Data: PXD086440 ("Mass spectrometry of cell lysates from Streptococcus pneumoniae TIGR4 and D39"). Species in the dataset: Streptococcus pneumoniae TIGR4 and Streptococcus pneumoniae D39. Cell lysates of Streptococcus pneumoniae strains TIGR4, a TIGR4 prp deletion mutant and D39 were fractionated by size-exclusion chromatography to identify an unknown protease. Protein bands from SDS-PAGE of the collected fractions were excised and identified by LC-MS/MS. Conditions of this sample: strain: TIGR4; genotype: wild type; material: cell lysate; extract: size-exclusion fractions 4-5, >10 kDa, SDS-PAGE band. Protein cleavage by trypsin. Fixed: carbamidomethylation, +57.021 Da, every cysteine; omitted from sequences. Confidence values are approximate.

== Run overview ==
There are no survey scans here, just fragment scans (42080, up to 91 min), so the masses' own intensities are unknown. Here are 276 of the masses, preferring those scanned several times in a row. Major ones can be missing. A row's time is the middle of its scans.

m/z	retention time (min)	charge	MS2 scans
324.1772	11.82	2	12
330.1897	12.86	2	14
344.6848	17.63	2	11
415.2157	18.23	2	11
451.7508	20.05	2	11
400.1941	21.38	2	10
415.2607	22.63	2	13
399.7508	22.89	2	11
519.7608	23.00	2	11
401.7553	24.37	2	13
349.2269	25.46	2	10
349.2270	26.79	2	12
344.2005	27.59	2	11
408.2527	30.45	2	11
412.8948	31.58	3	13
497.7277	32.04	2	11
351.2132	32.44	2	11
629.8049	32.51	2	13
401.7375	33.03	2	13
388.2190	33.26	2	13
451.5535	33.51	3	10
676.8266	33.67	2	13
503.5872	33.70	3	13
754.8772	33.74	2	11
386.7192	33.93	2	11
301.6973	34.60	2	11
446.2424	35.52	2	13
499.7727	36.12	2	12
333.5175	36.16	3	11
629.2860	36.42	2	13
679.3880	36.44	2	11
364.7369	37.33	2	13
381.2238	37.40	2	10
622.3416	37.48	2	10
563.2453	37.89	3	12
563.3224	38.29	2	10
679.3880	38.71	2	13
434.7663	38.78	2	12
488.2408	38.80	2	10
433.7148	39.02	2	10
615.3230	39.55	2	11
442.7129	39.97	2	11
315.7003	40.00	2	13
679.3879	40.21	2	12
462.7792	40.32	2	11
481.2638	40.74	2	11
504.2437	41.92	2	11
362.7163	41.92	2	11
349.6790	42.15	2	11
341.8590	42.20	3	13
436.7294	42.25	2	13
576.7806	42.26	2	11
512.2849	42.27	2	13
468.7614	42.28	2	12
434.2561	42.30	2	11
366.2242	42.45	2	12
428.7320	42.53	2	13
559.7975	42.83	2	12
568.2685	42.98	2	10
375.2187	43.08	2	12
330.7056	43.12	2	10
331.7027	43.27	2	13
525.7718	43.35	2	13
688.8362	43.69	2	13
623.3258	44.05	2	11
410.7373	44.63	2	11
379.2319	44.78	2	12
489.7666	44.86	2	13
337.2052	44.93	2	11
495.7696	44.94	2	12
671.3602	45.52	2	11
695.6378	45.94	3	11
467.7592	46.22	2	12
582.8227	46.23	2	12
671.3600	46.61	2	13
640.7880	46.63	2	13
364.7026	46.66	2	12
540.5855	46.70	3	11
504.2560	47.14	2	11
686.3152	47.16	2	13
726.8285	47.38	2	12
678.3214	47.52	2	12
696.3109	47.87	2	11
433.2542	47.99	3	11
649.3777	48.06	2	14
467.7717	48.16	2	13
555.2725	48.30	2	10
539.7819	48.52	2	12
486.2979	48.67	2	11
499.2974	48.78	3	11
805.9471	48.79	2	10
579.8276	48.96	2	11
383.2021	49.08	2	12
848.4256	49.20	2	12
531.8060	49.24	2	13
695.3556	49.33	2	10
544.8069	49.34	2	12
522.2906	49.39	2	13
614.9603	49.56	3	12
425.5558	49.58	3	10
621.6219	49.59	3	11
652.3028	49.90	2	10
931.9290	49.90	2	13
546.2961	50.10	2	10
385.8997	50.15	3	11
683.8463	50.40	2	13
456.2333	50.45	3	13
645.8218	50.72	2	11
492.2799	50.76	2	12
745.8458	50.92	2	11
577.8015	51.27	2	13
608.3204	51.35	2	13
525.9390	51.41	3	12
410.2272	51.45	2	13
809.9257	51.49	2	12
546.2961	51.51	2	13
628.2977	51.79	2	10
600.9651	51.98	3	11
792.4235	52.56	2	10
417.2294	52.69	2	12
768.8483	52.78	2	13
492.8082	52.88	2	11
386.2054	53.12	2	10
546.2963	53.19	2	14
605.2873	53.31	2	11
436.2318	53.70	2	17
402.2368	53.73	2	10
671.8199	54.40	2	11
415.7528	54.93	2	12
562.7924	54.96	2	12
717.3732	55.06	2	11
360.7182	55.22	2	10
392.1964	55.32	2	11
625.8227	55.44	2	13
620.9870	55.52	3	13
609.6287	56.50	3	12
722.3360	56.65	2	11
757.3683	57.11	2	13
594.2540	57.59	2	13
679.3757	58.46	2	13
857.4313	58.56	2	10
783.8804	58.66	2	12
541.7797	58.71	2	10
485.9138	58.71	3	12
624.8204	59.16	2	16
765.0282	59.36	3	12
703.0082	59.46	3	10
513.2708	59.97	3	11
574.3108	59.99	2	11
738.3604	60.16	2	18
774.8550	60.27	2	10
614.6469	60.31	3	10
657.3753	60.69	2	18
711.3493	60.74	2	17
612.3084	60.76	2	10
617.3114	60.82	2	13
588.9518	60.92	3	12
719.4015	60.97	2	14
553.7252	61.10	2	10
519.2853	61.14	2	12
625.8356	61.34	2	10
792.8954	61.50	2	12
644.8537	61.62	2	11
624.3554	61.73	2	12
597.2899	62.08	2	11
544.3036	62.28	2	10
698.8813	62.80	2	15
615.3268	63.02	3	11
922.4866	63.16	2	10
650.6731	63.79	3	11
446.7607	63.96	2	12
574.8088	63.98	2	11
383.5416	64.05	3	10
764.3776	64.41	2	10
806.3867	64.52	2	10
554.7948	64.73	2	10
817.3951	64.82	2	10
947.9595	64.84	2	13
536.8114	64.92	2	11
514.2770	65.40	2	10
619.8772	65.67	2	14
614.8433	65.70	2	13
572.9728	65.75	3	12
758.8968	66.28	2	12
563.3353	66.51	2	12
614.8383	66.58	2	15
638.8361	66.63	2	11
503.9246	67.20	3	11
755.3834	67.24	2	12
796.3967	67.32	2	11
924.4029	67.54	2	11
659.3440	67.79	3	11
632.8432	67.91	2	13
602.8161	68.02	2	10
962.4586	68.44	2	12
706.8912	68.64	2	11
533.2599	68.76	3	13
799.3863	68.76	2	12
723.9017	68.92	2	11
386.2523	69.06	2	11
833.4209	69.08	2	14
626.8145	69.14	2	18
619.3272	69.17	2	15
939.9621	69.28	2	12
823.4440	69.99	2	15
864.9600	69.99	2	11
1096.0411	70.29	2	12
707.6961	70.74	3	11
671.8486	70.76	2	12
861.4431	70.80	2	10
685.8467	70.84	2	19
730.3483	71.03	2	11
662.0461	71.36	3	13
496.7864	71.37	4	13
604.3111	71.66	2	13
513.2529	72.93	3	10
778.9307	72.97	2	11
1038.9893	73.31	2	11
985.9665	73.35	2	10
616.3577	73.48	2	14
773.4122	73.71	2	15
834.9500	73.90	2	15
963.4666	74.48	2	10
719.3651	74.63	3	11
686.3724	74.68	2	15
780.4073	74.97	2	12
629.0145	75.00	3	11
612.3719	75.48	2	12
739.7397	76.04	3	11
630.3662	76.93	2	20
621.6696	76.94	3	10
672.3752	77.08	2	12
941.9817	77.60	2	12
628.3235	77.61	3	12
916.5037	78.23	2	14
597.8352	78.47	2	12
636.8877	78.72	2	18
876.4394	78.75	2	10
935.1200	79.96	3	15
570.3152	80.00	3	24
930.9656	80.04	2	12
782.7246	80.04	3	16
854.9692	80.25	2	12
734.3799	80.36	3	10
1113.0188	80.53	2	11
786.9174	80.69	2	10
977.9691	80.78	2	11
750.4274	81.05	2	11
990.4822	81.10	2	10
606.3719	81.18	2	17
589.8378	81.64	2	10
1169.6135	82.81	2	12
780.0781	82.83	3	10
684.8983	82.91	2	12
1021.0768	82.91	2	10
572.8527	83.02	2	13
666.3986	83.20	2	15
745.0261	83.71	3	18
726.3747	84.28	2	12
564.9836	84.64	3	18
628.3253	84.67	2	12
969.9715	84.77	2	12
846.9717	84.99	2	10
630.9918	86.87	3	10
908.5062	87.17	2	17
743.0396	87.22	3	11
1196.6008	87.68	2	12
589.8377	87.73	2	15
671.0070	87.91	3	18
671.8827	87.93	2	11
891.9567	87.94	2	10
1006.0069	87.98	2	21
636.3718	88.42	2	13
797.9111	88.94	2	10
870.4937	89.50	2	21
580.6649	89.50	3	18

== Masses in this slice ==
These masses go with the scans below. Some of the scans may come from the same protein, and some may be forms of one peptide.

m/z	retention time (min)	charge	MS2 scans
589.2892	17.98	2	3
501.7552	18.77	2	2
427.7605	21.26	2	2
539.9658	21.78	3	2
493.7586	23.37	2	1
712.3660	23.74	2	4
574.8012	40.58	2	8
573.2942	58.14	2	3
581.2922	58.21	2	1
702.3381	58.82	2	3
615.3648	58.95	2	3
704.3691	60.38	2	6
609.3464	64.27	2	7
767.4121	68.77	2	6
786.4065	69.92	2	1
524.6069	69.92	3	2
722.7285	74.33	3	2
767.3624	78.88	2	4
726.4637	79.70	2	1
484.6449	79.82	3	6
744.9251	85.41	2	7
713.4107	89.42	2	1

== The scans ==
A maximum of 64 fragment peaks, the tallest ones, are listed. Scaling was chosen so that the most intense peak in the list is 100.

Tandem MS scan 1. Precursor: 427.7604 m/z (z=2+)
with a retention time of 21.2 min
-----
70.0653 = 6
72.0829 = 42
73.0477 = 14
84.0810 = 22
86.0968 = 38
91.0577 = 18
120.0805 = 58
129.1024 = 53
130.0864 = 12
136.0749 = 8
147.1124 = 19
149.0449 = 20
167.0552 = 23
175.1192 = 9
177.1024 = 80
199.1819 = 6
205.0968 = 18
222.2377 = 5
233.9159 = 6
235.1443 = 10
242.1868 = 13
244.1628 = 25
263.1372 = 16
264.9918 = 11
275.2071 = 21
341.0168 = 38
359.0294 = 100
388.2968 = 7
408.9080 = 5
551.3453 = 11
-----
Ranking:
1. GFVYLKK [98%]
Assignments:
m/z 147.1124: y1
m/z 275.2071: y2
m/z 205.0968: b2
m/z 129.1024: y1-H2O
m/z 130.0864: y1-NH3
m/z 177.1024: a2
m/z 235.1443: int VY-CO
m/z 242.1868: int LK
m/z 263.1372: int VY
m/z 84.0810: immonium K-NH3
m/z 86.0968: immonium L/I
m/z 120.0805: immonium F
m/z 136.0749: immonium Y

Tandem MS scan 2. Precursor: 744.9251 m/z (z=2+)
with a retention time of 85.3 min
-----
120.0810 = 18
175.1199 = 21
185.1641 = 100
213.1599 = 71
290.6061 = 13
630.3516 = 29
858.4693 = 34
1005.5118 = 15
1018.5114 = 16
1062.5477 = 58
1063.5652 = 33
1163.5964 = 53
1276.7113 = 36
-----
Ranking:
1. IVLTGFDIENIVR [99%]
Assignments:
m/z 175.1199: y1
m/z 630.3516: y5
m/z 858.4693: y7
m/z 1062.5477: y9
m/z 1163.5964: y10
m/z 1276.7113: y11
m/z 213.1599: b2
m/z 185.1641: a2
m/z 120.0810: immonium F

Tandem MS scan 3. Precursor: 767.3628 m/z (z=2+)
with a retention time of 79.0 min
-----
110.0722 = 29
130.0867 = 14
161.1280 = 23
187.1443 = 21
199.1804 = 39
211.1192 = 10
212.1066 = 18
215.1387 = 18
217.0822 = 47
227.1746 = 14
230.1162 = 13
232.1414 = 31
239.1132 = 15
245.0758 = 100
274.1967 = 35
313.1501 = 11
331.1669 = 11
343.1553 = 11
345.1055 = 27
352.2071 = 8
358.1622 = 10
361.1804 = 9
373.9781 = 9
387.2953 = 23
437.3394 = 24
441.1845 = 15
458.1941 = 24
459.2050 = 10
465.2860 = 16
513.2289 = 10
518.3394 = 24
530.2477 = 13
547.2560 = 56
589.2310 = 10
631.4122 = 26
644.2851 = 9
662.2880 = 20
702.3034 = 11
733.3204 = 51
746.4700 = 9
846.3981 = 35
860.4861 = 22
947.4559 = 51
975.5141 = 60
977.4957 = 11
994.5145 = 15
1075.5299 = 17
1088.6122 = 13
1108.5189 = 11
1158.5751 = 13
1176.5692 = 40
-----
Ranking:
1. DEITQTIADWEGR [99%]
Assignments:
m/z 232.1414: y2
m/z 361.1804: y3
m/z 547.2560: y4
m/z 662.2880: y5
m/z 733.3204: y6
m/z 846.3981: y7
m/z 947.4559: y8
m/z 1075.5299: y9
m/z 1176.5692: y10
m/z 245.0758: b2
m/z 358.1622: b3
m/z 459.2050: b4
m/z 644.2851: y5-H2O
m/z 1158.5751: y10-H2O
m/z 217.0822: a2
m/z 187.1443: int IT-CO
m/z 215.1387: int IT

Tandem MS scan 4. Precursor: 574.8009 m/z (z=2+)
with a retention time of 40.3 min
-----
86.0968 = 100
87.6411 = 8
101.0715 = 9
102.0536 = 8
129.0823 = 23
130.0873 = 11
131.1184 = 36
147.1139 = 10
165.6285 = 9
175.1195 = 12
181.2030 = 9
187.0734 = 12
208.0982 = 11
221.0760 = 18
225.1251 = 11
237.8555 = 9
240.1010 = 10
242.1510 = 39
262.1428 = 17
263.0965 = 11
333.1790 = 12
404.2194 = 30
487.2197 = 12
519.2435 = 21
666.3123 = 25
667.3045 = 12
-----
Ranking:
1. IQQIFDAADK [99%]
Assignments:
m/z 147.1139: y1
m/z 262.1428: y2
m/z 333.1790: y3
m/z 404.2194: y4
m/z 519.2435: y5
m/z 666.3123: y6
m/z 242.1510: b2
m/z 130.0873: y1-NH3
m/z 225.1251: b2-NH3
m/z 187.0734: int DA
m/z 86.0968: immonium L/I
m/z 101.0715: immonium Q

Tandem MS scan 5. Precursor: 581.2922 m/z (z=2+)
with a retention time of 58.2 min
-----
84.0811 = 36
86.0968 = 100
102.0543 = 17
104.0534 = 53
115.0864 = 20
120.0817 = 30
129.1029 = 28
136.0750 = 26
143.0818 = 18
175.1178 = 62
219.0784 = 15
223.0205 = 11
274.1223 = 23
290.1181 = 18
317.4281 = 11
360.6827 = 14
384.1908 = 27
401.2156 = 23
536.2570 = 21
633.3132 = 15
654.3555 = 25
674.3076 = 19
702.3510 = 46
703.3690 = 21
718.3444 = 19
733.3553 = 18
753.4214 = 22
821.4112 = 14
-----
Ranking:
1. AAM(+15.99)AVGMLPER [85%]
2. AAMAVGM(+15.99)LPER [15%]
Positional isomers that this scan does not fully resolve.
Assignments for the first candidate:
m/z 175.1178: y1
m/z 401.2156: y3
m/z 143.0818: b2
m/z 290.1181: b3
m/z 384.1908: y3-NH3
m/z 115.0864: a2
m/z 219.0784: int AM(+15.99)
m/z 86.0968: immonium L/I
m/z 102.0543: immonium E
m/z 104.0534: immonium M

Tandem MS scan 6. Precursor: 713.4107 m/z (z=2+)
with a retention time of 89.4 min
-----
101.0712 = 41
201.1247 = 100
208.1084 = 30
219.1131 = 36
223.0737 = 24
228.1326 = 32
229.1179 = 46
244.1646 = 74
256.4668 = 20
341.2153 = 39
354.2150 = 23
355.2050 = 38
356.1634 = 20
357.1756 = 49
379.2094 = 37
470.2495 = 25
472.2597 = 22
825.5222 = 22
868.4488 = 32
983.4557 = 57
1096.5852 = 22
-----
Ranking:
1. DLQLMINLLQPK [90%]
Assignments:
m/z 244.1646: y2
m/z 825.5222: y7
m/z 229.1179: b2
m/z 357.1756: b3
m/z 354.2150: y3-H2O
m/z 201.1247: a2
m/z 341.2153: int INL
m/z 472.2597: int LMIN
m/z 101.0712: immonium Q

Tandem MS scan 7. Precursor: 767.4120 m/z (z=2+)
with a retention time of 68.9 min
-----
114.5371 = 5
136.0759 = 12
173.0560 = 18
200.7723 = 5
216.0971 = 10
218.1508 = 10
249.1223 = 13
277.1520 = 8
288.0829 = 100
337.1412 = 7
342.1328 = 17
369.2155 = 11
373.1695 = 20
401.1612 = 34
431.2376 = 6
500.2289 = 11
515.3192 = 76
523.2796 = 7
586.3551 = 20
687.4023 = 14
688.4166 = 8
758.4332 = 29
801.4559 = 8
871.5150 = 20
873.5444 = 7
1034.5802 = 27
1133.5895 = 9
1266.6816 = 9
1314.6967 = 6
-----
Ranking:
1. DGDLVYIATAPSIAK [99%]
Assignments:
m/z 218.1508: y2
m/z 515.3192: y5
m/z 586.3551: y6
m/z 687.4023: y7
m/z 758.4332: y8
m/z 871.5150: y9
m/z 1034.5802: y10
m/z 173.0560: b2
m/z 288.0829: b3
m/z 401.1612: b4
m/z 500.2289: b5
m/z 373.1695: a4
m/z 277.1520: int YI
m/z 369.2155: int APSI
m/z 136.0759: immonium Y

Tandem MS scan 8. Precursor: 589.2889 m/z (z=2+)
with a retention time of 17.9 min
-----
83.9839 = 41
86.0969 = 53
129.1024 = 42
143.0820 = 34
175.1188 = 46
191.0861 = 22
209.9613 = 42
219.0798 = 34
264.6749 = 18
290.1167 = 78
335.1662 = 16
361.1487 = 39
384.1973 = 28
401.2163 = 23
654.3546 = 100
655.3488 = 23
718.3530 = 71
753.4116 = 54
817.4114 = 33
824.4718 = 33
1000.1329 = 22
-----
Against scan 5, this peptide measures about 15.99 Da heavier. Recurring here: scan 5's b2, b3, y1 and y3.
Ranking:
1. AAM(+15.99)AVGM(+15.99)LPER [99%]
Assignments:
m/z 175.1188: y1
m/z 401.2163: y3
m/z 718.3530: y6
m/z 817.4114: y7
m/z 143.0820: b2
m/z 290.1167: b3
m/z 361.1487: b4
m/z 654.3546: y6-CH4SO
m/z 191.0861: int AM(+15.99)-CO
m/z 219.0798: int AM(+15.99)
m/z 86.0969: immonium L/I

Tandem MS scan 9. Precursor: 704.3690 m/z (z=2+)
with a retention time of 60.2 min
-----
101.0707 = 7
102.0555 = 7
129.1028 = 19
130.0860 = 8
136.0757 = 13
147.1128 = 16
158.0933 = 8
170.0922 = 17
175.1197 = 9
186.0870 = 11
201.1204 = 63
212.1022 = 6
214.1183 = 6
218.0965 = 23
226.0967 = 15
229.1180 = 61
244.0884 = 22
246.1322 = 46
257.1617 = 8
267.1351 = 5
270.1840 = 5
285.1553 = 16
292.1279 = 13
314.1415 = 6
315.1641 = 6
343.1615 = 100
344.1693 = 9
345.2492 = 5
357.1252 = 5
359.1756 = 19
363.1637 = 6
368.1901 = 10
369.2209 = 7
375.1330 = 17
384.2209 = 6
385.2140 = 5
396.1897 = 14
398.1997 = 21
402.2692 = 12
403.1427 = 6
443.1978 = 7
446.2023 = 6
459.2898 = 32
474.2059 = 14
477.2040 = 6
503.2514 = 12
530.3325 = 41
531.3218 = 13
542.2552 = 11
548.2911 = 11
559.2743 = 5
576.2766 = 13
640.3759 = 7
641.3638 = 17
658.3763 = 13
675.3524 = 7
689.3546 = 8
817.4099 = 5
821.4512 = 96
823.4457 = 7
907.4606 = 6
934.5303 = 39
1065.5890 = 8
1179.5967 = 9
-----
Ranking:
1. VENMIYQAGGVVK [99%]
Assignments:
m/z 147.1128: y1
m/z 345.2492: y3
m/z 402.2692: y4
m/z 459.2898: y5
m/z 530.3325: y6
m/z 658.3763: y7
m/z 821.4512: y8
m/z 934.5303: y9
m/z 1065.5890: y10
m/z 1179.5967: y11
m/z 229.1180: b2
m/z 343.1615: b3
m/z 474.2059: b4
m/z 129.1028: y1-H2O
m/z 130.0860: y1-NH3
m/z 641.3638: y7-NH3
m/z 201.1204: a2
m/z 315.1641: a3
m/z 186.0870: int AGG
m/z 214.1183: int GGV
m/z 285.1553: int AGGV
m/z 292.1279: int YQ
m/z 357.1252: int ENM-H2O
m/z 359.1756: int NMI
m/z 363.1637: int YQA
m/z 375.1330: int ENM
m/z 101.0707: immonium Q
m/z 102.0555: immonium E
m/z 136.0757: immonium Y

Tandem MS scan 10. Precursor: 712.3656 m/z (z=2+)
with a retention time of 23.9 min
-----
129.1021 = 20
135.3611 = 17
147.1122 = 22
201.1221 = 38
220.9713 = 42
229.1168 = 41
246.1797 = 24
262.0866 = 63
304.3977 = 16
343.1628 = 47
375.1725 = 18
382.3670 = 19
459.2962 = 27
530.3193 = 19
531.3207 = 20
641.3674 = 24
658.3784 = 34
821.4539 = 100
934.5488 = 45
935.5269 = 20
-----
Relative to scan 9, the neutral mass is about 15.99 Da heavier. The peaks in common include that scan's b2, b3, y1, y5, y6, y7, y8 and y9.
Ranking:
1. VENM(+15.99)IYQAGGVVK [99%]
Assignments:
m/z 147.1122: y1
m/z 246.1797: y2
m/z 459.2962: y5
m/z 530.3193: y6
m/z 658.3784: y7
m/z 821.4539: y8
m/z 934.5488: y9
m/z 229.1168: b2
m/z 343.1628: b3
m/z 129.1021: y1-H2O
m/z 641.3674: y7-NH3
m/z 201.1221: a2
m/z 262.0866: int NM(+15.99)

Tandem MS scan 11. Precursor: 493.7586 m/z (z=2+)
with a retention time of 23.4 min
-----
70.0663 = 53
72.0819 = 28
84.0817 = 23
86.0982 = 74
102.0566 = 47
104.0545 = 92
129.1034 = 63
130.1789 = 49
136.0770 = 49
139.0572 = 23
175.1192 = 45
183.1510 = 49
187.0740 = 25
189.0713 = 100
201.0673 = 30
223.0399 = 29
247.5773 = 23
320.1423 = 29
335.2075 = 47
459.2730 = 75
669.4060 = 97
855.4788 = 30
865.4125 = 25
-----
Ranking:
1. MGEPINGLR [99%]
Assignments:
m/z 175.1192: y1
m/z 459.2730: y4
m/z 669.4060: y6
m/z 335.2075: y6^2+
m/z 855.4788: y8
m/z 189.0713: b2
m/z 187.0740: int GE
m/z 70.0663: immonium P
m/z 86.0982: immonium L/I
m/z 102.0566: immonium E
m/z 104.0545: immonium M

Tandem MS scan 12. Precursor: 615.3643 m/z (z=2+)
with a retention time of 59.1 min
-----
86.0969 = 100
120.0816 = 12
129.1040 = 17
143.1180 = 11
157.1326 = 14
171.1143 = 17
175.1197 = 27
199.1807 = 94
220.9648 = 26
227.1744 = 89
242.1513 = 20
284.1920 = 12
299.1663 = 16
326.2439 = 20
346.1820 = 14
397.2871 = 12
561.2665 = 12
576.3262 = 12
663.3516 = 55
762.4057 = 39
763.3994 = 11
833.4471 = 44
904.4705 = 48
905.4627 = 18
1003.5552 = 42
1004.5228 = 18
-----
Ranking:
1. IIVAAVSSNLSR [99%]
Assignments:
m/z 175.1197: y1
m/z 663.3516: y6
m/z 762.4057: y7
m/z 833.4471: y8
m/z 904.4705: y9
m/z 1003.5552: y10
m/z 227.1744: b2
m/z 326.2439: b3
m/z 397.2871: b4
m/z 199.1807: a2
m/z 143.1180: int VA-CO
m/z 171.1143: int VA
m/z 242.1513: int VAA
m/z 86.0969: immonium L/I

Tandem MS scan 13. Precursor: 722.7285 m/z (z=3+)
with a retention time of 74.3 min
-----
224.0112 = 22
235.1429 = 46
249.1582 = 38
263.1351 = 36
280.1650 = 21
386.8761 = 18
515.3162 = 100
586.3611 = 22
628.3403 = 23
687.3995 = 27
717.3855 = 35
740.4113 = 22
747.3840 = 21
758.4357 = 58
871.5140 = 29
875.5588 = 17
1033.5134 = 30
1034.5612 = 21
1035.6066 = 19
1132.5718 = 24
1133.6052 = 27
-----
Compared with scan 7, this peptide measures about 632.35 Da heavier. The peaks in common include that scan's y5, y6, y7, y8, y9 and y10. Shifted by that mass: scan 7's b4 to 1033.5134 (b9 here), b5 to 1132.5718 (b10 here).
Ranking:
1. YVEIKDGDLVYIATAPSIAK [90%]
Assignments:
m/z 515.3162: y5
m/z 586.3611: y6
m/z 687.3995: y7
m/z 758.4357: y8
m/z 871.5140: y9
m/z 1034.5612: y10
m/z 263.1351: b2
m/z 1033.5134: b9
m/z 1132.5718: b10
m/z 249.1582: y5-H2O^2+
m/z 740.4113: y8-H2O
m/z 235.1429: a2

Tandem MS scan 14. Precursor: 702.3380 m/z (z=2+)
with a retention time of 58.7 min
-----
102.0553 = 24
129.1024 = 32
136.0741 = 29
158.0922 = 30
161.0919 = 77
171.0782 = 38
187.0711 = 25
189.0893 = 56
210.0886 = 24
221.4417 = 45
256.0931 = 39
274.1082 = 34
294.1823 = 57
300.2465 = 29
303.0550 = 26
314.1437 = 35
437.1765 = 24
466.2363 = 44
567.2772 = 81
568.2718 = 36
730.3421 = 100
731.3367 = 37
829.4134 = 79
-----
Ranking:
1. TSEGSIVYTGDFK [99%]
Assignments:
m/z 294.1823: y2
m/z 466.2363: y4
m/z 567.2772: y5
m/z 730.3421: y6
m/z 829.4134: y7
m/z 189.0893: b2
m/z 129.1024: y1-H2O
m/z 171.0782: b2-H2O
m/z 161.0919: a2
m/z 187.0711: int EG
m/z 102.0553: immonium E
m/z 136.0741: immonium Y

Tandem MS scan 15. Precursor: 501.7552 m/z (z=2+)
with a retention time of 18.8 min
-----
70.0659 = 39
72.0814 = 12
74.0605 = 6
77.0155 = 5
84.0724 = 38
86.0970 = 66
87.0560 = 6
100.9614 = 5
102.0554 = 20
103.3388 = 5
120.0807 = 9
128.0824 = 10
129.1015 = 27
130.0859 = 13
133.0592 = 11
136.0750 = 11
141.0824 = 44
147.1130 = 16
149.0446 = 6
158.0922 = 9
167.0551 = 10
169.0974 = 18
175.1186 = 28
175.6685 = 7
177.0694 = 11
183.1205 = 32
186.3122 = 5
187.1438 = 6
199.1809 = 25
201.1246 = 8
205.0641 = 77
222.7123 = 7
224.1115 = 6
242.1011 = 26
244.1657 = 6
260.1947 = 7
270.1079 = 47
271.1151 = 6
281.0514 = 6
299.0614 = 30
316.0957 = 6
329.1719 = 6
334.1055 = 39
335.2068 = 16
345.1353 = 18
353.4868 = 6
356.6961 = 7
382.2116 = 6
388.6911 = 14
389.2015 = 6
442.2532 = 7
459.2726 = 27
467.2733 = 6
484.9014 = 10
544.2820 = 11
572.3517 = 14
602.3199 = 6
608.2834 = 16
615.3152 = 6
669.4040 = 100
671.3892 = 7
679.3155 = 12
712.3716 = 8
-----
Against scan 11, this peptide measures about 15.99 Da heavier. The peaks in common include scan 11's y1, y4, y6 and y6^2+. Shifted by that mass: scan 11's b2 to 205.0641.
Ranking:
1. M(+15.99)GEPINGLR [99%]
Assignments:
m/z 175.1186: y1
m/z 459.2726: y4
m/z 572.3517: y5
m/z 669.4040: y6
m/z 335.2068: y6^2+
m/z 205.0641: b2
m/z 334.1055: b3
m/z 158.0922: y1-NH3
m/z 270.1079: b3-CH4SO
m/z 316.0957: b3-H2O
m/z 177.0694: a2
m/z 382.2116: int PING
m/z 70.0659: immonium P
m/z 86.0970: immonium L/I
m/z 87.0560: immonium N
m/z 102.0554: immonium E

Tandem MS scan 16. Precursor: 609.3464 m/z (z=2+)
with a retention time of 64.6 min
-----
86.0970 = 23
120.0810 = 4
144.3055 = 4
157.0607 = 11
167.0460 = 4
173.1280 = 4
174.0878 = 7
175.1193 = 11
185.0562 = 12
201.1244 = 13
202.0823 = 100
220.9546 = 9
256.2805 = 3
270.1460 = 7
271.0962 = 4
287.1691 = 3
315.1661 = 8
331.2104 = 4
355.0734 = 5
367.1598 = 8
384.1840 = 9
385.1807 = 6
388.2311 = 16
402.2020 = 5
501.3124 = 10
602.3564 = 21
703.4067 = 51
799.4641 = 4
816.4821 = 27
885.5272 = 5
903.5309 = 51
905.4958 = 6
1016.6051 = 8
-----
Ranking:
1. SNISLTTLGGVR [99%]
Assignments:
m/z 175.1193: y1
m/z 331.2104: y3
m/z 388.2311: y4
m/z 501.3124: y5
m/z 602.3564: y6
m/z 703.4067: y7
m/z 816.4821: y8
m/z 903.5309: y9
m/z 1016.6051: y10
m/z 202.0823: b2
m/z 315.1661: b3
m/z 402.2020: b4
m/z 799.4641: y8-NH3
m/z 885.5272: y9-H2O
m/z 185.0562: b2-NH3
m/z 384.1840: b4-H2O
m/z 174.0878: a2
m/z 287.1691: a3
m/z 173.1280: int IS-CO
m/z 201.1244: int IS
m/z 86.0970: immonium L/I

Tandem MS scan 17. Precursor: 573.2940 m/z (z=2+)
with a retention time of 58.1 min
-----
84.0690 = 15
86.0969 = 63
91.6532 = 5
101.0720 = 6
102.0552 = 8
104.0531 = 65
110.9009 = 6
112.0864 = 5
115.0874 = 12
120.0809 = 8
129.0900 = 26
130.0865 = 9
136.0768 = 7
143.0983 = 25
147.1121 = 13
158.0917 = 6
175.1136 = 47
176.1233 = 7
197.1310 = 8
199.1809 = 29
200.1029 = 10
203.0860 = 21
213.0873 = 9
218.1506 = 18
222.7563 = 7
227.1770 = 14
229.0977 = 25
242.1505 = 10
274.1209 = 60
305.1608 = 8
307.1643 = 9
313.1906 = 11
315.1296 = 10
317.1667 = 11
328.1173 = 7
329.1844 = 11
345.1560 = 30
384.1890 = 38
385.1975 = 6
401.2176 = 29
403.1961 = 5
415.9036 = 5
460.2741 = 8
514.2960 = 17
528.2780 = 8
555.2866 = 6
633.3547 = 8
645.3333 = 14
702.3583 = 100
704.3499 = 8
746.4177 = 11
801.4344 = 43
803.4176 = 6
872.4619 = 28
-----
Ranking:
1. AAMAVGMLPER [99%]
Assignments:
m/z 401.2176: y3
m/z 514.2960: y4
m/z 645.3333: y5
m/z 702.3583: y6
m/z 801.4344: y7
m/z 872.4619: y8
m/z 274.1209: b3
m/z 345.1560: b4
m/z 158.0917: y1-NH3
m/z 384.1890: y3-NH3
m/z 115.0874: a2
m/z 203.0860: int AM
m/z 86.0969: immonium L/I
m/z 102.0552: immonium E
m/z 104.0531: immonium M
m/z 112.0864: immonium R-NH3

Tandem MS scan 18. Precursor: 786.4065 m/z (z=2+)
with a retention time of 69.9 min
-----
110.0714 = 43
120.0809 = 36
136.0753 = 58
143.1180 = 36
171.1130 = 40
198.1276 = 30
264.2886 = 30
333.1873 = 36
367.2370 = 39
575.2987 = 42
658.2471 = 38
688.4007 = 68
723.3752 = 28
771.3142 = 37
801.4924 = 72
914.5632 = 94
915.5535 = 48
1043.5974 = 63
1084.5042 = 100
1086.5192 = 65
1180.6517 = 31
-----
Ranking:
1. FEDHELIILETGR [99%]
Assignments:
m/z 333.1873: y3
m/z 688.4007: y6
m/z 801.4924: y7
m/z 914.5632: y8
m/z 1043.5974: y9
m/z 1180.6517: y10
m/z 658.2471: b5
m/z 110.0714: immonium H
m/z 120.0809: immonium F

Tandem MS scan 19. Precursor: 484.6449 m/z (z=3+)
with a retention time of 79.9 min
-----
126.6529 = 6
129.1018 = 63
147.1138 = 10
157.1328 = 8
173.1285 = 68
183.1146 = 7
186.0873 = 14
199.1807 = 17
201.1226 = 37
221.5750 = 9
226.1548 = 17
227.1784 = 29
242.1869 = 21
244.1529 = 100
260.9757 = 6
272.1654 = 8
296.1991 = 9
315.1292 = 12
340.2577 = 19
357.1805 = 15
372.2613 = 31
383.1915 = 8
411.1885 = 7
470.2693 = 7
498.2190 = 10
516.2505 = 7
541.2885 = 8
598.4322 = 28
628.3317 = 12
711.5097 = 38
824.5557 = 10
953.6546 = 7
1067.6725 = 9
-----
Ranking:
1. LSLANEILLIKPK [99%]
Assignments:
m/z 147.1138: y1
m/z 372.2613: y3
m/z 598.4322: y5
m/z 711.5097: y6
m/z 953.6546: y8
m/z 1067.6725: y9
m/z 201.1226: b2
m/z 628.3317: b6
m/z 129.1018: y1-H2O
m/z 226.1548: y2-H2O
m/z 183.1146: b2-H2O
m/z 296.1991: b3-H2O
m/z 173.1285: a2
m/z 315.1292: int ANE
m/z 340.2577: int ILL
m/z 357.1805: int NEI

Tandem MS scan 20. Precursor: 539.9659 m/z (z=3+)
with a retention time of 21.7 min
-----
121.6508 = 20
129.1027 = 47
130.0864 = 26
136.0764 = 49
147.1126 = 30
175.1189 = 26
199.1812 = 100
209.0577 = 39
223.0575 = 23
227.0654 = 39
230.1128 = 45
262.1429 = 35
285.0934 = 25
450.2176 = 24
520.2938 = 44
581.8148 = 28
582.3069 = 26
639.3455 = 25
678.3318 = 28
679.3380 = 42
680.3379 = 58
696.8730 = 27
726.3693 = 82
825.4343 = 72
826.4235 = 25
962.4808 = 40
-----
Ranking:
1. LITQSLHVSGHGNVR [90%]
Assignments:
m/z 175.1189: y1
m/z 582.3069: y5
m/z 726.3693: y7
m/z 825.4343: y8
m/z 962.4808: y9
m/z 581.8148: y11^2+
m/z 199.1812: a2

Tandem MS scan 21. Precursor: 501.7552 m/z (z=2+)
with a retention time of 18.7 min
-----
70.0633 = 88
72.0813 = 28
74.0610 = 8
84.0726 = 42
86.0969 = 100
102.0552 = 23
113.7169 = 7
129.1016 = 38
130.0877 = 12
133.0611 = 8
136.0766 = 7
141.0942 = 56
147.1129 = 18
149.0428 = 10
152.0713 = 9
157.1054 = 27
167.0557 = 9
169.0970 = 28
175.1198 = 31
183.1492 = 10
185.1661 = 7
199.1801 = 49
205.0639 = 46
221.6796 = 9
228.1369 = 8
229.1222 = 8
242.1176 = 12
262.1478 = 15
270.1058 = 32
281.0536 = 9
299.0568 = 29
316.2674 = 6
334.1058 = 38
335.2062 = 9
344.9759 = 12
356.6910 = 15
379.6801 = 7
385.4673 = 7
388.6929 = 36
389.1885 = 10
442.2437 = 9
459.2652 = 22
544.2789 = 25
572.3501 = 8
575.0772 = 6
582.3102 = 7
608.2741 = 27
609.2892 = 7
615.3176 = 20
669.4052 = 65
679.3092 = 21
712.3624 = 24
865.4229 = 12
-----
Same precursor as scan 15 and at about the same time. The peaks in common include scan 15's b2, b3, y1, y4, y5, y6 and y6^2+.
Ranking:
1. M(+15.99)GEPINGLR [99%]
Assignments:
m/z 175.1198: y1
m/z 459.2652: y4
m/z 572.3501: y5
m/z 669.4052: y6
m/z 335.2062: y6^2+
m/z 205.0639: b2
m/z 334.1058: b3
m/z 442.2437: y4-NH3
m/z 270.1058: b3-CH4SO
m/z 70.0633: immonium P
m/z 86.0969: immonium L/I
m/z 102.0552: immonium E

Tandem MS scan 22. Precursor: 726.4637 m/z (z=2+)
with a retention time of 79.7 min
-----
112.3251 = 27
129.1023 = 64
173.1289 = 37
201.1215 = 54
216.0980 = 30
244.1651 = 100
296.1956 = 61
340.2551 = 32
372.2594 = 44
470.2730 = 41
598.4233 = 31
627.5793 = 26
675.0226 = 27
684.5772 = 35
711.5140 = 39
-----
The same neutral mass as scan 19, at another charge and at about the same time. Shared peaks include that scan's b2, y3, y5 and y6.
Ranking:
1. LSLANEILLIKPK [90%]
Assignments:
m/z 244.1651: y2
m/z 372.2594: y3
m/z 598.4233: y5
m/z 711.5140: y6
m/z 201.1215: b2
m/z 129.1023: y1-H2O
m/z 296.1956: b3-H2O
m/z 173.1289: a2

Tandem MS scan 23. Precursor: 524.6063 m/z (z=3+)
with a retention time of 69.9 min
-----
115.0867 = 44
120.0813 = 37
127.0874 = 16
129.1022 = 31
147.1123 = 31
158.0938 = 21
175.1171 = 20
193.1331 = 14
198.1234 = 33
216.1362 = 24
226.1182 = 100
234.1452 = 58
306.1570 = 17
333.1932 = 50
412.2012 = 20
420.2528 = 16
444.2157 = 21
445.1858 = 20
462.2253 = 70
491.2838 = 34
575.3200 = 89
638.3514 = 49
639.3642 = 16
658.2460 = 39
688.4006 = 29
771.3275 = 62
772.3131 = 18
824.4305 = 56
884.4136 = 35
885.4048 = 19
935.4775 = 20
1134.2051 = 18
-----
The same neutral mass as scan 18, at another charge and at about the same time. Recurring here: that scan's b5, y3 and y6.
Ranking:
1. FEDHELIILETGR [99%]
Assignments:
m/z 175.1171: y1
m/z 333.1932: y3
m/z 462.2253: y4
m/z 575.3200: y5
m/z 688.4006: y6
m/z 658.2460: b5
m/z 771.3275: b6
m/z 884.4136: b7
m/z 158.0938: y1-NH3
m/z 444.2157: y4-H2O
m/z 120.0813: immonium F

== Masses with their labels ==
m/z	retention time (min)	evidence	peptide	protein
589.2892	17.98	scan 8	AAM(+15.99)AVGM(+15.99)LPER	rnjB
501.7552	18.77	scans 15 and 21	M(+15.99)GEPINGLR	rnjB
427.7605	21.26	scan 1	GFVYLKK	rnjB
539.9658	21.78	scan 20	LITQSLHVSGHGNVR	rnjB
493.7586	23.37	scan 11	MGEPINGLR	rnjB
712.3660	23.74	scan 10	VENM(+15.99)IYQAGGVVK	rnjB
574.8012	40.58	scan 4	IQQIFDAADK	rnjB
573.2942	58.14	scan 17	AAMAVGMLPER	rnjB
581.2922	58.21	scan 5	AAM(+15.99)AVGMLPER (site uncertain)	rnjB
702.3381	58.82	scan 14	TSEGSIVYTGDFK	rnjB
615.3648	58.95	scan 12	IIVAAVSSNLSR	rnjB
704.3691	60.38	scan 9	VENMIYQAGGVVK	rnjB
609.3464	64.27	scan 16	SNISLTTLGGVR	rnjB
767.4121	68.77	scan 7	DGDLVYIATAPSIAK	rnjB
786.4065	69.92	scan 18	FEDHELIILETGR	rnjB
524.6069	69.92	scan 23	FEDHELIILETGR	rnjB
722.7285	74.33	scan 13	YVEIKDGDLVYIATAPSIAK	rnjB
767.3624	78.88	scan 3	DEITQTIADWEGR	rnjB
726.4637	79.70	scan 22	LSLANEILLIKPK	rnjB
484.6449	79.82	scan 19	LSLANEILLIKPK	rnjB
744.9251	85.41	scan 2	IVLTGFDIENIVR	rnjB
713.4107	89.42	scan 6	DLQLMINLLQPK	rnjB

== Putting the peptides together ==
- Scans 1, 2, 3, 4, 5, 6, 7, 8, 9, 10, 11, 12, 13, 14, 15, 16, 17, 18, 19, 20, 21, 22 and 23: 16 peptides of Ribonuclease J (rnjB, A0A4L1HL03). These scans cover residues 2-13, 150-162, 210-244, 249-261, 269-281, 286-307, 316-335, 342-381, 399-409 and 487-493 of its 553 residues.